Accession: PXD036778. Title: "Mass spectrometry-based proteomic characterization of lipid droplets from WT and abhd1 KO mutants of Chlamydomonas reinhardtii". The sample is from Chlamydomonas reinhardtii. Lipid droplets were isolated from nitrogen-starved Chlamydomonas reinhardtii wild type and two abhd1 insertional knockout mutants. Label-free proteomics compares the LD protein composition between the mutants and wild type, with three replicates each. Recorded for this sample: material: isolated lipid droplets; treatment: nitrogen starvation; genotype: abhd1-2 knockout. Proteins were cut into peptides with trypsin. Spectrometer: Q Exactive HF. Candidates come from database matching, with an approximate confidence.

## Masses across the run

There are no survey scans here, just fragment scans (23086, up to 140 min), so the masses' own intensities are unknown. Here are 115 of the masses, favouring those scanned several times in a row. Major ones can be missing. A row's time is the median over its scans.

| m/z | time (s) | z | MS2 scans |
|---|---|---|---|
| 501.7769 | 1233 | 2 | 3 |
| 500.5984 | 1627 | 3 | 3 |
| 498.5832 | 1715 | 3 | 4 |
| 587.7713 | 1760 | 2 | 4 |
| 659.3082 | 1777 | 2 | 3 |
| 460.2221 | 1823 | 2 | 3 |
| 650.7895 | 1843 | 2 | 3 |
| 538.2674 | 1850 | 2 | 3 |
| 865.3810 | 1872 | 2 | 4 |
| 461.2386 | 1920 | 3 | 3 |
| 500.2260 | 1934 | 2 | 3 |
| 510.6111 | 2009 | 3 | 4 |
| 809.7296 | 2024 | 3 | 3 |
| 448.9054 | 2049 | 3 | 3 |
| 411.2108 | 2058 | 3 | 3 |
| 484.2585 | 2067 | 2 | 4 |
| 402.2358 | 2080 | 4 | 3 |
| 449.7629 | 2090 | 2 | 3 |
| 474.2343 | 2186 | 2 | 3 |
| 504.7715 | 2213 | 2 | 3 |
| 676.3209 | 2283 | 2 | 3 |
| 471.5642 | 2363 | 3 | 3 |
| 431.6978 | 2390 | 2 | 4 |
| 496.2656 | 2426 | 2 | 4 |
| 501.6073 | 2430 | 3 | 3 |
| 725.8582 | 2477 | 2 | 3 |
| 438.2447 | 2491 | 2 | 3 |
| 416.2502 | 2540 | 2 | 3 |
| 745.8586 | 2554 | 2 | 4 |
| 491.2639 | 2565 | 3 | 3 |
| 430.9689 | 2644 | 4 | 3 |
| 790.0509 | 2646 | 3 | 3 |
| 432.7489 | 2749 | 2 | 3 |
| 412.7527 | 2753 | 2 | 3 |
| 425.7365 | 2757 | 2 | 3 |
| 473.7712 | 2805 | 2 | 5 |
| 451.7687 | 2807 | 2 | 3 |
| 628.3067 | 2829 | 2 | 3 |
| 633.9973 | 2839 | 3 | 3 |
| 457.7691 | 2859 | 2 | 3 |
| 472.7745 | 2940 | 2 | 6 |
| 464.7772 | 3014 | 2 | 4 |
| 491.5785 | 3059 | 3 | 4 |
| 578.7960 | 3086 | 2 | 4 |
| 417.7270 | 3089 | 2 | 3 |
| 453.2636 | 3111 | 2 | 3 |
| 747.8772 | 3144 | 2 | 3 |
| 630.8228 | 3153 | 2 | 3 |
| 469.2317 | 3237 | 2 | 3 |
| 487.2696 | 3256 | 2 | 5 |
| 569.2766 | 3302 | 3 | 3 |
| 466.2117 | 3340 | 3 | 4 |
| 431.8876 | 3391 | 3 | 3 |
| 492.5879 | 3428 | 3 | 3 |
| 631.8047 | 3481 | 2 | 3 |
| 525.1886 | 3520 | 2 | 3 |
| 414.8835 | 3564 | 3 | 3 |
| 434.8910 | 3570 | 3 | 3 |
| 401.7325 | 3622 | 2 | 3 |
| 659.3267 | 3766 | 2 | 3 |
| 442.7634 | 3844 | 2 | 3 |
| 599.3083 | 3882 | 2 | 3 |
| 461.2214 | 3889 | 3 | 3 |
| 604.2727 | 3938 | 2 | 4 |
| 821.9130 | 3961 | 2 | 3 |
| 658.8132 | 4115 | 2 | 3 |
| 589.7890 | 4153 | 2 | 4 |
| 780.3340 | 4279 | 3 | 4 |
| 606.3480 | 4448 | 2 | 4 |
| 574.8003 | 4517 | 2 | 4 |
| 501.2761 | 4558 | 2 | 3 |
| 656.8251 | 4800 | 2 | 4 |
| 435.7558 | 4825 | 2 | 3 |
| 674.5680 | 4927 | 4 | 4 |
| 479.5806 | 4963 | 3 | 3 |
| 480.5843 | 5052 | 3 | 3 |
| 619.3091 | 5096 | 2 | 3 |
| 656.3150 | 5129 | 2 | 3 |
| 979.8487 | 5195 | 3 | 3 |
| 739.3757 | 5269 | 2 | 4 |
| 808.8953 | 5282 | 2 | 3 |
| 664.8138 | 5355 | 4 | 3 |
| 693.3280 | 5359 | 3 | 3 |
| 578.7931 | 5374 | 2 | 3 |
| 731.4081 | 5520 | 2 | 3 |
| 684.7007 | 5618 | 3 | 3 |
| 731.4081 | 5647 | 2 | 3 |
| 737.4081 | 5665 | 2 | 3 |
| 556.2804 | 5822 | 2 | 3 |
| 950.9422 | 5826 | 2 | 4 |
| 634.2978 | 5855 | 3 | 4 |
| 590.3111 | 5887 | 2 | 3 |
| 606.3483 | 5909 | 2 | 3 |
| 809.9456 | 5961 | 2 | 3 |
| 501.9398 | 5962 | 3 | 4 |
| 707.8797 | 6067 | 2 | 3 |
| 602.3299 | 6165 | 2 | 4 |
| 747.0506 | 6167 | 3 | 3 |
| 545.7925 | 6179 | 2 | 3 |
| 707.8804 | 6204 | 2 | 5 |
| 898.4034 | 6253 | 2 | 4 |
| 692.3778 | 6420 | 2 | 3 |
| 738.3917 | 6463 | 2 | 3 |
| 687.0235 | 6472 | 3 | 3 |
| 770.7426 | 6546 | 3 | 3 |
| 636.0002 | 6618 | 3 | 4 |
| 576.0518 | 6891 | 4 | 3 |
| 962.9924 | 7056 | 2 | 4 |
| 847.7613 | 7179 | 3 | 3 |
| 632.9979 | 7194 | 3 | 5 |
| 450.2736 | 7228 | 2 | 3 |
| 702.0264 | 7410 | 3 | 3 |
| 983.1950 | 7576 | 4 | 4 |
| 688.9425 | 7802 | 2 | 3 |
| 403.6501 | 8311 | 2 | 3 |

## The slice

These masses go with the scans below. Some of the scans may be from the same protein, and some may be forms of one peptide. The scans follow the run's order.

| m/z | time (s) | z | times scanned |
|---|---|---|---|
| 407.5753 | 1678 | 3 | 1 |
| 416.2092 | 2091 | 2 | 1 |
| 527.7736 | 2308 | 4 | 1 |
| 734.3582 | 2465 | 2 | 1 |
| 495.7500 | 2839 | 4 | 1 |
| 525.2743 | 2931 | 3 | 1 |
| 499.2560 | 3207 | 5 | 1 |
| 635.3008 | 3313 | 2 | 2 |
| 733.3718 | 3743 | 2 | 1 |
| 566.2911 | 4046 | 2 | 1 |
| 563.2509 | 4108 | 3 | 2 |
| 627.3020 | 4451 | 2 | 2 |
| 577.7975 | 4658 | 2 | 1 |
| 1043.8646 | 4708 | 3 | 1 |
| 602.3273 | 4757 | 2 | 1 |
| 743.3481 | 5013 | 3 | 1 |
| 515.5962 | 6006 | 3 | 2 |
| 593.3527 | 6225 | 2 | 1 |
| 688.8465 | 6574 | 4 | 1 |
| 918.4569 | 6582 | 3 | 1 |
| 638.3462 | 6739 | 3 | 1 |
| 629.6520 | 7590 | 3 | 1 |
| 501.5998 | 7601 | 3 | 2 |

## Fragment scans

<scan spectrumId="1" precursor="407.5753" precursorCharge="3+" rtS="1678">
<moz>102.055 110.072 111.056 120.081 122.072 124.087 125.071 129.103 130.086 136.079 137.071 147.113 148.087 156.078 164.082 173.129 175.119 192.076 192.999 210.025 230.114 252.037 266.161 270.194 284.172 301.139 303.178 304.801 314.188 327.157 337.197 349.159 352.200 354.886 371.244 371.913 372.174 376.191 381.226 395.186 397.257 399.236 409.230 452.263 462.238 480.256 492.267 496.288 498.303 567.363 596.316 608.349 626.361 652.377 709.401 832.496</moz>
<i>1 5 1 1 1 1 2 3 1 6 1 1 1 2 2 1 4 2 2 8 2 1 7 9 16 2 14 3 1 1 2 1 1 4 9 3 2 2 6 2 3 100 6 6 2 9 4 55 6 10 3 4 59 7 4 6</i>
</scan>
Best hit: RLEPVGATLHK
Chance of being right: 99%
Also possible: none in contention
Interpreted peaks: 147.11: y1, 284.17: y2, 397.26: y3, 498.30: y4, 626.36: y6, 270.19: b2, 399.24: b3, 496.29: b4, 652.38: b6, 129.10: y1-H2O, 130.09: y1-NH3, 266.16: y2-H2O, 608.35: y6-H2O, 381.23: b3-H2O, 371.24: a3, 230.11: int. GAT, 352.20: int. TLH, 102.06: immonium E, 110.07: immonium H

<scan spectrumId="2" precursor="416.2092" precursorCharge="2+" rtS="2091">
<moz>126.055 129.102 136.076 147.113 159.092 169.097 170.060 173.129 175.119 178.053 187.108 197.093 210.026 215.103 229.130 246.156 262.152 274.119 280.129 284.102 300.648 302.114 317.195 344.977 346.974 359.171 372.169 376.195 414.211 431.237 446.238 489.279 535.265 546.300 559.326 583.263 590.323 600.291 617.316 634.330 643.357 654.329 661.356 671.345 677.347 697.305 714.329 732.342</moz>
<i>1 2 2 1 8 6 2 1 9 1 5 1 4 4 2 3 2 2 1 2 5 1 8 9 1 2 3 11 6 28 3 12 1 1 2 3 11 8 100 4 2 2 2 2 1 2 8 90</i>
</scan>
Best hit: VDWNAAR
Chance of being right: 99%
Also possible: none in contention
Interpreted peaks: 175.12: y1, 246.16: y2, 317.20: y3, 431.24: y4, 617.32: y5, 732.34: y6, 215.10: b2, 229.13: y2-NH3, 414.21: y4-NH3, 600.29: y5-NH3, 300.65: y5-NH3++, 714.33: y6-H2O, 197.09: b2-H2O, 187.11: a2, 274.12: int. DW-CO, 302.11: int. DW, 372.17: int. WNA, 159.09: immonium W

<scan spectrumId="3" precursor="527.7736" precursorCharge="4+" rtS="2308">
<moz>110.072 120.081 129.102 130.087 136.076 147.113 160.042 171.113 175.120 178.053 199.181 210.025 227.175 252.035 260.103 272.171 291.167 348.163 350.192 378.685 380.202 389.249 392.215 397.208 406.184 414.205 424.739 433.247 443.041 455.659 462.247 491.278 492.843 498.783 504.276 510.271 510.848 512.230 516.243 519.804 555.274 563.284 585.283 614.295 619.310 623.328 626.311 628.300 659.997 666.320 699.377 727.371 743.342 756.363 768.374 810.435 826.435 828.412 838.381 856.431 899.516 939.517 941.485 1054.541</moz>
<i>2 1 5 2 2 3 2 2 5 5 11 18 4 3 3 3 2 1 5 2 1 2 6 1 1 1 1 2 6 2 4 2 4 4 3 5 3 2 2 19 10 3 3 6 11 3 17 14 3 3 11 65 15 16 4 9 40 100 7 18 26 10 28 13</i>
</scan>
Best hit: IGEGRDVIVIDNAHDDGGKK
Chance of being right: 98%
Also possible: none in contention
Interpreted peaks: 147.11: y1, 389.25: y4, 504.28: y5, 619.31: y6, 756.36: y7, 378.69: y7++, 414.21: y8++, 585.28: y11++, 171.11: b2, 628.30: b6, 727.37: b7, 939.52: b9, 129.10: y1-H2O, 130.09: y1-NH3, 626.31: y12-NH3++, 699.38: a7, 1054.54: precursor++, 110.07: immonium H

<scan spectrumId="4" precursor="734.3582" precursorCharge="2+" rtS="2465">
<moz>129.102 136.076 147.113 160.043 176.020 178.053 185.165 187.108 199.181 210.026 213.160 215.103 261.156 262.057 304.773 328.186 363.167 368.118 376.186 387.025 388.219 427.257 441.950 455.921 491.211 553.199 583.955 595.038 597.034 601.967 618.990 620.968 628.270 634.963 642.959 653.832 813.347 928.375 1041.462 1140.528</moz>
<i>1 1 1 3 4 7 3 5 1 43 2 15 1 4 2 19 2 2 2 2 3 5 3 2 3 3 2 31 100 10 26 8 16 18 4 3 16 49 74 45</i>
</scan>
Best hit: DVIVIDNAHDDGGK
Chance of being right: 99%
Also possible: none in contention
Interpreted peaks: 147.11: y1, 261.16: y3, 376.19: y4, 491.21: y5, 628.27: y6, 813.35: y8, 928.38: y9, 1041.46: y10, 1140.53: y11, 215.10: b2, 328.19: b3, 427.26: b4, 129.10: y1-H2O, 187.11: a2, 185.17: int. VI-CO, 213.16: int. VI, 368.12: int. HDD

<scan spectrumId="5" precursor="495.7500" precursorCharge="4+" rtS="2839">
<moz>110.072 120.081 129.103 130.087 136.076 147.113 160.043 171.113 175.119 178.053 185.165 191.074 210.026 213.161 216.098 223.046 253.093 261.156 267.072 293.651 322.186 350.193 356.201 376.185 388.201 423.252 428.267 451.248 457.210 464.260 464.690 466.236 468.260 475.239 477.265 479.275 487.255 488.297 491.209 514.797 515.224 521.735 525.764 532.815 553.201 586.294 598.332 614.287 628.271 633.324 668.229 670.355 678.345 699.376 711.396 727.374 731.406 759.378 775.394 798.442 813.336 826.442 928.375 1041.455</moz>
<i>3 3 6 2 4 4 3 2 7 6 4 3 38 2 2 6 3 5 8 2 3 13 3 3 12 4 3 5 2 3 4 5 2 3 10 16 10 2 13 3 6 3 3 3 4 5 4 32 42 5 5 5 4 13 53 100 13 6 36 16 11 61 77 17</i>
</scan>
Relative to scan 3, this peptide measures about 128.09 Da lighter. The peaks in common include scan 3's b2, b7 and y1. Moved by the same mass: that scan's y4 to 261.16 (y3 here), y5 to 376.19 (y4 here), y6 to 491.21 (y5 here), y7 to 628.27 (y6 here).
Best hit: IGEGRDVIVIDNAHDDGGK
Chance of being right: 98%
Also possible: none in contention
Interpreted peaks: 147.11: y1, 261.16: y3, 376.19: y4, 491.21: y5, 628.27: y6, 928.38: y9, 464.69: y9++, 1041.46: y10, 171.11: b2, 727.37: b7, 129.10: y1-H2O, 130.09: y1-NH3, 699.38: a7, 110.07: immonium H

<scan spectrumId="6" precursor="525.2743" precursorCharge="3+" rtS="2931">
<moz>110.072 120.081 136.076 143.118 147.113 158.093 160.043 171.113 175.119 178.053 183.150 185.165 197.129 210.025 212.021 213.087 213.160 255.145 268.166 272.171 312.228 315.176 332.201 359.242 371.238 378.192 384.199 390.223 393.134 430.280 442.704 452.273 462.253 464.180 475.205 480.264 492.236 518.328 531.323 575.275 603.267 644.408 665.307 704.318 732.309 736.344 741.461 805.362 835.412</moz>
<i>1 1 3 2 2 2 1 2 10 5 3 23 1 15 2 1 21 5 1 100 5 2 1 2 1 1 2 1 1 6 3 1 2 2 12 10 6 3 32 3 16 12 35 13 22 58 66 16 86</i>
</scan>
Best hit: RGTC[+57.0215]QETPLTAAIR
Chance of being right: 99%
Also possible: none in contention
Interpreted peaks: 175.12: y1, 359.24: y3, 430.28: y4, 531.32: y5, 644.41: y6, 741.46: y7, 371.24: y7++, 315.18: b3, 158.09: b3++, 475.21: b4, 603.27: b5, 732.31: b6, 575.28: a5, 704.32: a6

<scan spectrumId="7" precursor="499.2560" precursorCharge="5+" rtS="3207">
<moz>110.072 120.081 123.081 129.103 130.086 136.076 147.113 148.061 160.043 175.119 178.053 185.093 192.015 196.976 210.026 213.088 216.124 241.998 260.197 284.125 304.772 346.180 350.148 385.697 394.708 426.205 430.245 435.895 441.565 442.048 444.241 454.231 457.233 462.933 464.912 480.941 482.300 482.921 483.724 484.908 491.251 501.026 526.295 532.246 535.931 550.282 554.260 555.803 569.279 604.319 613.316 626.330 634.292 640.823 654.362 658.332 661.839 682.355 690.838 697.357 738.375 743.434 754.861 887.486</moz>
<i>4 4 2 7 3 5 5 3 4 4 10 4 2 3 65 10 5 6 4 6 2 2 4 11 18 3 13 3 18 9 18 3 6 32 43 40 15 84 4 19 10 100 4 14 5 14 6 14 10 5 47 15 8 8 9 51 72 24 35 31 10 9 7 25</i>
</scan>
Best hit: KHSPPSGPVPDAPDAERVEEHLK
Chance of being right: 99%
Also possible: none in contention
Interpreted peaks: 147.11: y1, 260.20: y2, 526.30: y4, 555.80: y9++, 613.32: y10++, 661.84: y11++, 441.57: y11+++, 697.36: y12++, 754.86: y13++, 535.93: y14+++, 346.18: b7++, 394.71: b8++, 887.49: b9, 444.24: b9++, 550.28: b11++, 129.10: y1-H2O, 130.09: y1-NH3, 385.70: b8-H2O++, 284.13: int. PDA, 110.07: immonium H

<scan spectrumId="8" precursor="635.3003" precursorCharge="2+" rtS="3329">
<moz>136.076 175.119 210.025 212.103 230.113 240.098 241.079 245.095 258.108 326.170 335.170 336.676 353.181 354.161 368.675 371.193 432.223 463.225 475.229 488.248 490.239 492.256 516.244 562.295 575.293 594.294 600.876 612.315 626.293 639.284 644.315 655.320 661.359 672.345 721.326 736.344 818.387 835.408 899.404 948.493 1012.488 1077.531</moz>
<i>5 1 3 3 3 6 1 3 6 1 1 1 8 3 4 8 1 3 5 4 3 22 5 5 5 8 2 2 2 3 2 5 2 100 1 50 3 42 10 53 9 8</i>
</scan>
Best hit: QELYPM[+15.9949]PYGR
Chance of being right: 99%
Also possible: none in contention
Interpreted peaks: 175.12: y1, 492.26: y4, 736.34: y6, 368.68: y6++, 899.40: y7, 1012.49: y8, 258.11: b2, 371.19: b3, 475.23: y4-NH3, 575.29: y5-CH4SO, 672.35: y6-CH4SO, 336.68: y6-CH4SO++, 835.41: y7-CH4SO, 948.49: y8-CH4SO, 1077.53: y9-CH4SO, 240.10: b2-H2O, 241.08: b2-NH3, 353.18: b3-H2O, 516.24: b4-H2O, 230.11: a2, 626.29: precursor-H2O++, 136.08: immonium Y

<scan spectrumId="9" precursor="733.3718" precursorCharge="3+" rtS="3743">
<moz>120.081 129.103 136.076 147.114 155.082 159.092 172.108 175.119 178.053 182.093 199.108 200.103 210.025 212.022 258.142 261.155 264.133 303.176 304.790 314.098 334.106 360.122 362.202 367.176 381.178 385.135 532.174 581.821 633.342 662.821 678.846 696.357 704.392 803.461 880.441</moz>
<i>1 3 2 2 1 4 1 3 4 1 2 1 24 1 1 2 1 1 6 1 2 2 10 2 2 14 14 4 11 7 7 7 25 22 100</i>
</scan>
Best hit: no peptide assigned

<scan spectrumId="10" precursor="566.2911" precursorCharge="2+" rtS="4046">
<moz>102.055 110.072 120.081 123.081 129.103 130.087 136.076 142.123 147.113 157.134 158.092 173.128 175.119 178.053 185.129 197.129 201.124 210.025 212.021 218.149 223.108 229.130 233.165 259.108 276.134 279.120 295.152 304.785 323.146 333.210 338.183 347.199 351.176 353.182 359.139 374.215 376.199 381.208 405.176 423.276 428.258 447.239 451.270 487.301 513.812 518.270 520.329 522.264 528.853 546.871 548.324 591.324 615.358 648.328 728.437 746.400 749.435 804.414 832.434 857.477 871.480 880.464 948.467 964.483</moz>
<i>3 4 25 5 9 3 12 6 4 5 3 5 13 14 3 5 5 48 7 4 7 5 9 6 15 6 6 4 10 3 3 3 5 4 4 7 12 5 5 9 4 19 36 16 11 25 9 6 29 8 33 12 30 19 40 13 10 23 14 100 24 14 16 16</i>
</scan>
Best hit: unassigned

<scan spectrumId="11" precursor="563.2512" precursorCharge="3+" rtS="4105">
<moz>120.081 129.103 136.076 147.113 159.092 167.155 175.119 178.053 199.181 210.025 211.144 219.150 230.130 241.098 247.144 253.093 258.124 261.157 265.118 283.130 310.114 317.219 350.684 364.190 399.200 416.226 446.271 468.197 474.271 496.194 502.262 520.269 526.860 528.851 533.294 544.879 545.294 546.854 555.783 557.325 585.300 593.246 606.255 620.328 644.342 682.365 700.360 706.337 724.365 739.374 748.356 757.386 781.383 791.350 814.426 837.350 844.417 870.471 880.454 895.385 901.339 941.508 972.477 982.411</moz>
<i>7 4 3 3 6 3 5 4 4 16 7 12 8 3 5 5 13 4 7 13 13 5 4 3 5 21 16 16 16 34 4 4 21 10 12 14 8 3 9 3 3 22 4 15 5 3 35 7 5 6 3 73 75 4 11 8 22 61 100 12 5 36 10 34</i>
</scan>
Best hit: DHGWPISDC[+57.0215]SSEGLK
Chance of being right: 99%
Also possible: none in contention
Interpreted peaks: 147.11: y1, 317.22: y3, 533.29: y5, 620.33: y6, 895.39: y8, 982.41: y9, 253.09: b2, 310.11: b3, 496.19: b4, 593.25: b5, 706.34: b6, 129.10: y1-H2O, 468.20: a4, 159.09: immonium W
Probable co-eluting peptide: FVVGYDTAVR/2 at m/z 563.80, with 175.12: y1, 247.14: b2, 446.27: y4, 724.37: y6, 781.38: y7, 880.45: y8

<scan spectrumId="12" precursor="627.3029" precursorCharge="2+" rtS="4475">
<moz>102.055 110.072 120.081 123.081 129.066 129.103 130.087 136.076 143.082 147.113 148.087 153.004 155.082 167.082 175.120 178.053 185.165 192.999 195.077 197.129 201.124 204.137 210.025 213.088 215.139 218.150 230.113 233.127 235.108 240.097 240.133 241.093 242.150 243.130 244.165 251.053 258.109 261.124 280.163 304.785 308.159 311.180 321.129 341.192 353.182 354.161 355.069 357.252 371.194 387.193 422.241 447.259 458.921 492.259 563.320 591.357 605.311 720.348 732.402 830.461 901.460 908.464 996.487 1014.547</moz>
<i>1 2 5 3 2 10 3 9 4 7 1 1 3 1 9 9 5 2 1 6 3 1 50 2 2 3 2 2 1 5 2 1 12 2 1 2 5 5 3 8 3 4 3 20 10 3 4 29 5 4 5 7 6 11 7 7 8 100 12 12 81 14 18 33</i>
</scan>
Compared with scan 8, the neutral mass is about 15.99 Da lighter. Shared peaks include that scan's b2, b3, y1 and y4. Moved by the same mass: that scan's y6 to 720.35, y8 to 996.49.
Best hit: QELYPMPYGR
Chance of being right: 99%
Also possible: none in contention
Interpreted peaks: 175.12: y1, 492.26: y4, 720.35: y6, 996.49: y8, 258.11: b2, 371.19: b3, 240.10: b2-H2O, 353.18: b3-H2O, 354.16: b3-NH3, 230.11: a2, 102.06: immonium E, 136.08: immonium Y

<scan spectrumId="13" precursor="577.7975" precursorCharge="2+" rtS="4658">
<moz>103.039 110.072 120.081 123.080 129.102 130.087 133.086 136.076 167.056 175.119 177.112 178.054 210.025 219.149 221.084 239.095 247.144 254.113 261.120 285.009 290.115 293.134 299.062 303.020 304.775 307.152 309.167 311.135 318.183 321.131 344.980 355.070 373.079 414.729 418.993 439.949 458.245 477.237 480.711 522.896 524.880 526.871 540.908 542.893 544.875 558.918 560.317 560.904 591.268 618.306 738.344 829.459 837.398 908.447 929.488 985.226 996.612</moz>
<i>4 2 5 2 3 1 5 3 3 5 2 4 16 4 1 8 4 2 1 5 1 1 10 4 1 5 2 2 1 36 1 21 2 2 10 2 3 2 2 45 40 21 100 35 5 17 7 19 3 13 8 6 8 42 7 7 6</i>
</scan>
Best hit: FVAVFSEAER
Chance of being right: 90%
Also possible: none in contention
Interpreted peaks: 175.12: y1, 591.27: y5, 738.34: y6, 908.45: y8, 247.14: b2, 318.18: b3, 219.15: a2, 120.08: immonium F

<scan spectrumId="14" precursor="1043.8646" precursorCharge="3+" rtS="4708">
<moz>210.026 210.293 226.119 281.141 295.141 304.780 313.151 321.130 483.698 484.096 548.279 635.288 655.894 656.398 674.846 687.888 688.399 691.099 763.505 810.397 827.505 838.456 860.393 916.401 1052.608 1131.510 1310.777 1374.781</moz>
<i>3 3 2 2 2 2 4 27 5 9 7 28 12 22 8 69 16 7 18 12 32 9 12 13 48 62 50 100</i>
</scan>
Best hit: SPAGGHQPPSSQPSQPSQPPQPQPPM[+15.9949]LLIK
Chance of being right: 60%
Also possible: none in contention
Interpreted peaks: 827.51: y7, 1052.61: y9, 1374.78: y12, 687.89: y12++, 313.15: b4, 635.29: b7, 1131.51: b12, 763.51: y7-CH4SO, 1310.78: y12-CH4SO, 655.89: y12-CH4SO++, 295.14: b4-H2O, 226.12: int. QP, 548.28: int. PPQPQ

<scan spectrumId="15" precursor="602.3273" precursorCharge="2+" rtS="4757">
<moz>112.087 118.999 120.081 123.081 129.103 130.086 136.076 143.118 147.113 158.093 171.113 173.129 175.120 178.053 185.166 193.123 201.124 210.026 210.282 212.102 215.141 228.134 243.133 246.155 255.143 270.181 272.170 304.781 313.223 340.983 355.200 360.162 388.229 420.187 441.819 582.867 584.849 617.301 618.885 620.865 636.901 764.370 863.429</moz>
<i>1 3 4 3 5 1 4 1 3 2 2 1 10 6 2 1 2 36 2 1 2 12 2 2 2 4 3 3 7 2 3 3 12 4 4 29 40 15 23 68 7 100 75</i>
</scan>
Best hit: LGGLVFNDAAAR
Chance of being right: 99%
Also possible: none in contention
Interpreted peaks: 175.12: y1, 246.16: y2, 388.23: y4, 617.30: y6, 764.37: y7, 863.43: y8, 171.11: b2, 228.13: b3, 158.09: y1-NH3, 143.12: a2, 270.18: int. GLV, 112.09: immonium R-NH3, 120.08: immonium F

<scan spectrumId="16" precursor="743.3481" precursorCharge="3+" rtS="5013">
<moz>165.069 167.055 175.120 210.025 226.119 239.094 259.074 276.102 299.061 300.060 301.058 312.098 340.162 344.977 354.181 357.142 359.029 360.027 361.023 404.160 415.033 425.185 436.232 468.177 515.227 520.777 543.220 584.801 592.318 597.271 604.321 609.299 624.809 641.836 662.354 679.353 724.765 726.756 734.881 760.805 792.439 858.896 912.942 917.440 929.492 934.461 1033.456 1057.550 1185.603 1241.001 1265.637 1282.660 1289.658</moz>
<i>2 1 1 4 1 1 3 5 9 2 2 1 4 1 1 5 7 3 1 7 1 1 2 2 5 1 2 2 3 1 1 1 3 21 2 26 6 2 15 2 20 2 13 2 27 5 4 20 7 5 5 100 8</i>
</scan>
Best hit: M[+15.9949]QQPSGDWPQQHISGVFNR
Chance of being right: 99%
Also possible: none in contention
Interpreted peaks: 175.12: y1, 436.23: y3, 592.32: y5, 679.35: y6, 792.44: y7, 929.49: y8, 1057.55: y9, 1185.60: y10, 1282.66: y11, 641.84: y11++, 734.88: y12++, 912.94: y16++, 276.10: b2, 404.16: b3, 520.78: y9-NH3++, 584.80: y10-NH3++, 1265.64: y11-NH3, 259.07: b2-NH3, 340.16: b3-CH4SO, 226.12: int. QP, 357.14: int. PSGD, 543.22: int. PSGDW, 604.32: int. PQQHI

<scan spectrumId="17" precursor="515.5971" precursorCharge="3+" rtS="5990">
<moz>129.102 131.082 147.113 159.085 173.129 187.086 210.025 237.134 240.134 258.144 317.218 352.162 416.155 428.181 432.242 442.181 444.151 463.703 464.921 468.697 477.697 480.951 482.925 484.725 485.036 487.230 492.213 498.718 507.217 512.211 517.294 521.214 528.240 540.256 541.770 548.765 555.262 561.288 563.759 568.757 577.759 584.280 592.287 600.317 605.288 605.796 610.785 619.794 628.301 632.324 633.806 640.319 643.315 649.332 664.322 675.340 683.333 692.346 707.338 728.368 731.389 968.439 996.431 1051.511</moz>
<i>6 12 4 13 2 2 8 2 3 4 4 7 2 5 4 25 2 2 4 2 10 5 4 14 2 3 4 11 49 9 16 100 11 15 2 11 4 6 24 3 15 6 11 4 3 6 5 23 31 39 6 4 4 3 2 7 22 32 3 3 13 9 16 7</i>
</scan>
Best hit: VHDYLWVAEDGLK
Chance of being right: 99%
Also possible: none in contention
Interpreted peaks: 147.11: y1, 317.22: y3, 432.24: y4, 561.29: y5, 632.32: y6, 731.39: y7, 237.13: b2, 352.16: b3, 628.30: b5, 129.10: y1-H2O, 600.32: a5

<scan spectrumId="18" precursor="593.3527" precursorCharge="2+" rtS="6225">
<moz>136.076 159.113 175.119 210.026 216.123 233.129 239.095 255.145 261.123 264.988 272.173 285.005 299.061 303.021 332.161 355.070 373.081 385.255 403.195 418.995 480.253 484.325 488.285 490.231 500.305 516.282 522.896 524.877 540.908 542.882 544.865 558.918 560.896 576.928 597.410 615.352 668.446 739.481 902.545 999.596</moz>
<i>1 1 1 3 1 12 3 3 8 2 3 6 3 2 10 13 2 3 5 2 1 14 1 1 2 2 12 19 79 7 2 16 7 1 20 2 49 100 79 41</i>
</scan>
Best hit: VSPYAALVLPR
Chance of being right: 99%
Also possible: none in contention
Interpreted peaks: 175.12: y1, 272.17: y2, 385.26: y3, 484.33: y4, 597.41: y5, 668.45: y6, 739.48: y7, 902.55: y8, 999.60: y9, 500.31: y9++, 255.15: y2-NH3, 159.11: a2, 233.13: int. PY-CO, 261.12: int. PY, 332.16: int. PYA, 403.20: int. PYAA, 516.28: int. PYAAL, 615.35: int. PYAALV, 136.08: immonium Y

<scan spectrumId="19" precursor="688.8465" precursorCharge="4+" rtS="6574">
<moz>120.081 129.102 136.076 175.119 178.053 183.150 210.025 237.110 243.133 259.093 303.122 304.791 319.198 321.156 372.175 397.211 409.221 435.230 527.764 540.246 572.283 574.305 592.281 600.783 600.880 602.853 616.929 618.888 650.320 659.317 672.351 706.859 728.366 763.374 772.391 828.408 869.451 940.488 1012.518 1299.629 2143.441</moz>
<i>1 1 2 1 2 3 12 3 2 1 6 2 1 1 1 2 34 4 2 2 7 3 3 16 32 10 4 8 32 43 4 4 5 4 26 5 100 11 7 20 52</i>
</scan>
Best hit: KAHEYVEQSQVIEEAAAPLSAYYR
Chance of being right: 90%
Also possible: none in contention
Interpreted peaks: 175.12: y1, 572.28: y4, 659.32: y5, 772.39: y6, 869.45: y7, 435.23: y7++, 940.49: y8, 728.37: b6, 600.78: b10++, 1299.63: b11, 650.32: b11++, 706.86: b12++, 321.16: y2-NH3, 592.28: b10-NH3++, 243.13: int. IE, 259.09: int. EE, 372.18: int. IEE, 136.08: immonium Y

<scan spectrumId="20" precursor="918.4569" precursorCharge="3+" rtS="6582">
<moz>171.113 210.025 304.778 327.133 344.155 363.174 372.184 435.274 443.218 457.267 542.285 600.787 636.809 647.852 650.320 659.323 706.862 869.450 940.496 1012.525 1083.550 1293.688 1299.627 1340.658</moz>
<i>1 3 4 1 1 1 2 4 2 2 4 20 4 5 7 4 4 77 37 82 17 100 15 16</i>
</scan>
Best hit: KAHEYVEQSQVIEEAAAPLSAYYR with an M+1 precursor
Chance of being right: 90%
Also possible: none in contention
Interpreted peaks: 659.32: y5, 869.45: y7, 940.50: y8, 1340.66: y12, 600.79: b10++, 1299.63: b11, 650.32: b11++, 706.86: b12++, 327.13: int. YY, 344.16: int. QSQ

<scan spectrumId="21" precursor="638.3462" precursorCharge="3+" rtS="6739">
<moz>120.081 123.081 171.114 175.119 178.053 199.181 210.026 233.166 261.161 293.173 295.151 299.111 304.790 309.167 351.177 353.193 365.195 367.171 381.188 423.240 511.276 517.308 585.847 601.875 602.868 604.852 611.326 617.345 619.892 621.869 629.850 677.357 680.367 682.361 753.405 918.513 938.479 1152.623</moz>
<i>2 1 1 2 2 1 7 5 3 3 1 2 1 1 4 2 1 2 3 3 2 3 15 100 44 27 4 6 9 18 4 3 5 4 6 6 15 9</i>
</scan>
Best hit: FLVASATATLNAAAALHDR
Chance of being right: 90%
Also possible: none in contention
Interpreted peaks: 175.12: y1, 611.33: y5, 682.36: y6, 753.41: y7, 938.48: y9, 1152.62: y11, 261.16: b2, 233.17: a2, 120.08: immonium F

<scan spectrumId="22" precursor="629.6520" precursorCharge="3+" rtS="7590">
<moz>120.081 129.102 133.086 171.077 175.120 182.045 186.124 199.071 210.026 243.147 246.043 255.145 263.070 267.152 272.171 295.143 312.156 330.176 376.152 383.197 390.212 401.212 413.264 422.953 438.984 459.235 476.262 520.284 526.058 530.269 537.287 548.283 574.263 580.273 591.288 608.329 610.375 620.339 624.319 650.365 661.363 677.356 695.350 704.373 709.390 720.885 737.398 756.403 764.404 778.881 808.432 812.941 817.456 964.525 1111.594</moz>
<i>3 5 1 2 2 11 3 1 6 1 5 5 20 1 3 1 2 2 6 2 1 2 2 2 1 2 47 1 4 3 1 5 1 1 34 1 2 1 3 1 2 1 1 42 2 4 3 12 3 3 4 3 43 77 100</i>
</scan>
Best hit: DM[+15.9949]IASGGKFFLIDGFPR
Chance of being right: 99%
Also possible: none in contention
Interpreted peaks: 175.12: y1, 272.17: y2, 476.26: y4, 591.29: y5, 704.37: y6, 817.46: y7, 964.53: y8, 1111.59: y9, 720.89: y13++, 756.40: y14++, 812.94: y15++, 263.07: b2, 376.15: b3, 255.15: y2-NH3, 459.24: y4-NH3, 574.26: y5-NH3, 199.07: b2-CH4SO, 312.16: b3-CH4SO, 186.12: int. GK, 243.15: int. GGK, 295.14: int. FF, 330.18: int. SGGK, 390.21: int. GGKF, 120.08: immonium F

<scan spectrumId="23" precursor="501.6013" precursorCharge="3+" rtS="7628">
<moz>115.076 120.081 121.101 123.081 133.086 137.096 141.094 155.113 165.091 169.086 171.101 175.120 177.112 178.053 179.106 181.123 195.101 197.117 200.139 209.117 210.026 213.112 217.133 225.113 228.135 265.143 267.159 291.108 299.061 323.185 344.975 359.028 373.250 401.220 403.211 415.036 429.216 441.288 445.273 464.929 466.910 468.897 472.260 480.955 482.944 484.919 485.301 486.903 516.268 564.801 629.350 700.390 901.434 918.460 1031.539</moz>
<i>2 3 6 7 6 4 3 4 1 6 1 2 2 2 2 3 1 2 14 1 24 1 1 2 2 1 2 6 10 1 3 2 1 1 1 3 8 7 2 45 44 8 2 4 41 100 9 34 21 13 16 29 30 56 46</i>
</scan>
Best hit: NIFPIW[+31.9898]ALGHFR
Chance of being right: 90%
Also possible: none in contention
Interpreted peaks: 175.12: y1, 516.27: y4, 629.35: y5, 700.39: y6, 918.46: y7, 1031.54: y8, 564.80: y9++, 228.14: b2, 472.26: b4, 901.43: y7-NH3, 200.14: a2, 429.22: int. PIW[+31.9898], 120.08: immonium F

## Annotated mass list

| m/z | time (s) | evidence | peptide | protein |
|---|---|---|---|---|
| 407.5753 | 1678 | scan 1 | RLEPVGATLHK | Reticulon-like protein (A8JAH1) |
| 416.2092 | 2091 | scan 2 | VDWNAAR | Terpene cyclase/mutase family member (A0A2K3E5J2) |
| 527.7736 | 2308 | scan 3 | IGEGRDVIVIDNAHDDGGKK | YPTC6 |
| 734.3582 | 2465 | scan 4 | DVIVIDNAHDDGGK | YPTC6 |
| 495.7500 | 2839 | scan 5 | IGEGRDVIVIDNAHDDGGK | YPTC6 |
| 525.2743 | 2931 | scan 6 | RGTC[+57.0215]QETPLTAAIR | Terpene cyclase/mutase family member (A0A2K3E5J2) |
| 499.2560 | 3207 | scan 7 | KHSPPSGPVPDAPDAERVEEHLK | Terpene cyclase/mutase family member (A0A2K3E5J2) |
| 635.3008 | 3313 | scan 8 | QELYPM[+15.9949]PYGR | Terpene cyclase/mutase family member (A0A2K3E5J2) |
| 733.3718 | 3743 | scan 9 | not assigned | - |
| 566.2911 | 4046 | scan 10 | not assigned | - |
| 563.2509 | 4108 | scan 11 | DHGWPISDC[+57.0215]SSEGLK | Terpene cyclase/mutase family member (A0A2K3E5J2) |
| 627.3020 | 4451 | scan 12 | QELYPMPYGR | Terpene cyclase/mutase family member (A0A2K3E5J2) |
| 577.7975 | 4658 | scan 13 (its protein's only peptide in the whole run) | FVAVFSEAER | Serine/threonine-protein kinase TOR (A0A2K3DEZ8) (rests on one peptide) |
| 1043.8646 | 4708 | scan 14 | SPAGGHQPPSSQPSQPSQPPQPQPPM[+15.9949]LLIK (uncertain) | Uncharacterized protein (A0A2K3CMS5), if the peptide is right |
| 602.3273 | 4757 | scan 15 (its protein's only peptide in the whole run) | LGGLVFNDAAAR | Dephospho-CoA kinase (A8IGG2) (rests on one peptide) |
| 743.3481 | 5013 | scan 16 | M[+15.9949]QQPSGDWPQQHISGVFNR | Terpene cyclase/mutase family member (A0A2K3E5J2) |
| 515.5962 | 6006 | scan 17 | VHDYLWVAEDGLK | Terpene cyclase/mutase family member (A0A2K3E5J2) |
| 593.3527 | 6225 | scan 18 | VSPYAALVLPR | Uncharacterized protein (A0A2K3CMS5) |
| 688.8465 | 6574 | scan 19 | KAHEYVEQSQVIEEAAAPLSAYYR | Terpene cyclase/mutase family member (A0A2K3E5J2) |
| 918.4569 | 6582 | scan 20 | KAHEYVEQSQVIEEAAAPLSAYYR with an M+1 precursor | Terpene cyclase/mutase family member (A0A2K3E5J2) |
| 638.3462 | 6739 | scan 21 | FLVASATATLNAAAALHDR | Reticulon-like protein (A8JAH1) |
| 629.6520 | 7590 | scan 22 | DM[+15.9949]IASGGKFFLIDGFPR | adenylate kinase (A0A2K3E6L7) |
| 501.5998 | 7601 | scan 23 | NIFPIW[+31.9898]ALGHFR | Terpene cyclase/mutase family member (A0A2K3E5J2) |

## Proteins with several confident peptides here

- Scans 1 and 21: 2 peptides of Reticulon-like protein (CHLRE_16g689087v5, A8JAH1). These scans cover residues 174-192 and 316-326 of its 353 residues.
- Scans 2, 6, 7, 8, 11, 12, 16, 17, 19, 20 and 23: 9 peptides of Terpene cyclase/mutase family member (CHLRE_01g011100v5, A0A2K3E5J2). These scans cover residues 76-98, 275-305, 393-405, 439-462, 475-489, 720-738 and 749-760 of its 774 residues.
- Scans 3, 4 and 5: 3 peptides of Ras-related protein YPTC6 (YPTC6, Q39572). These scans cover residues 191-210 of its 216 residues.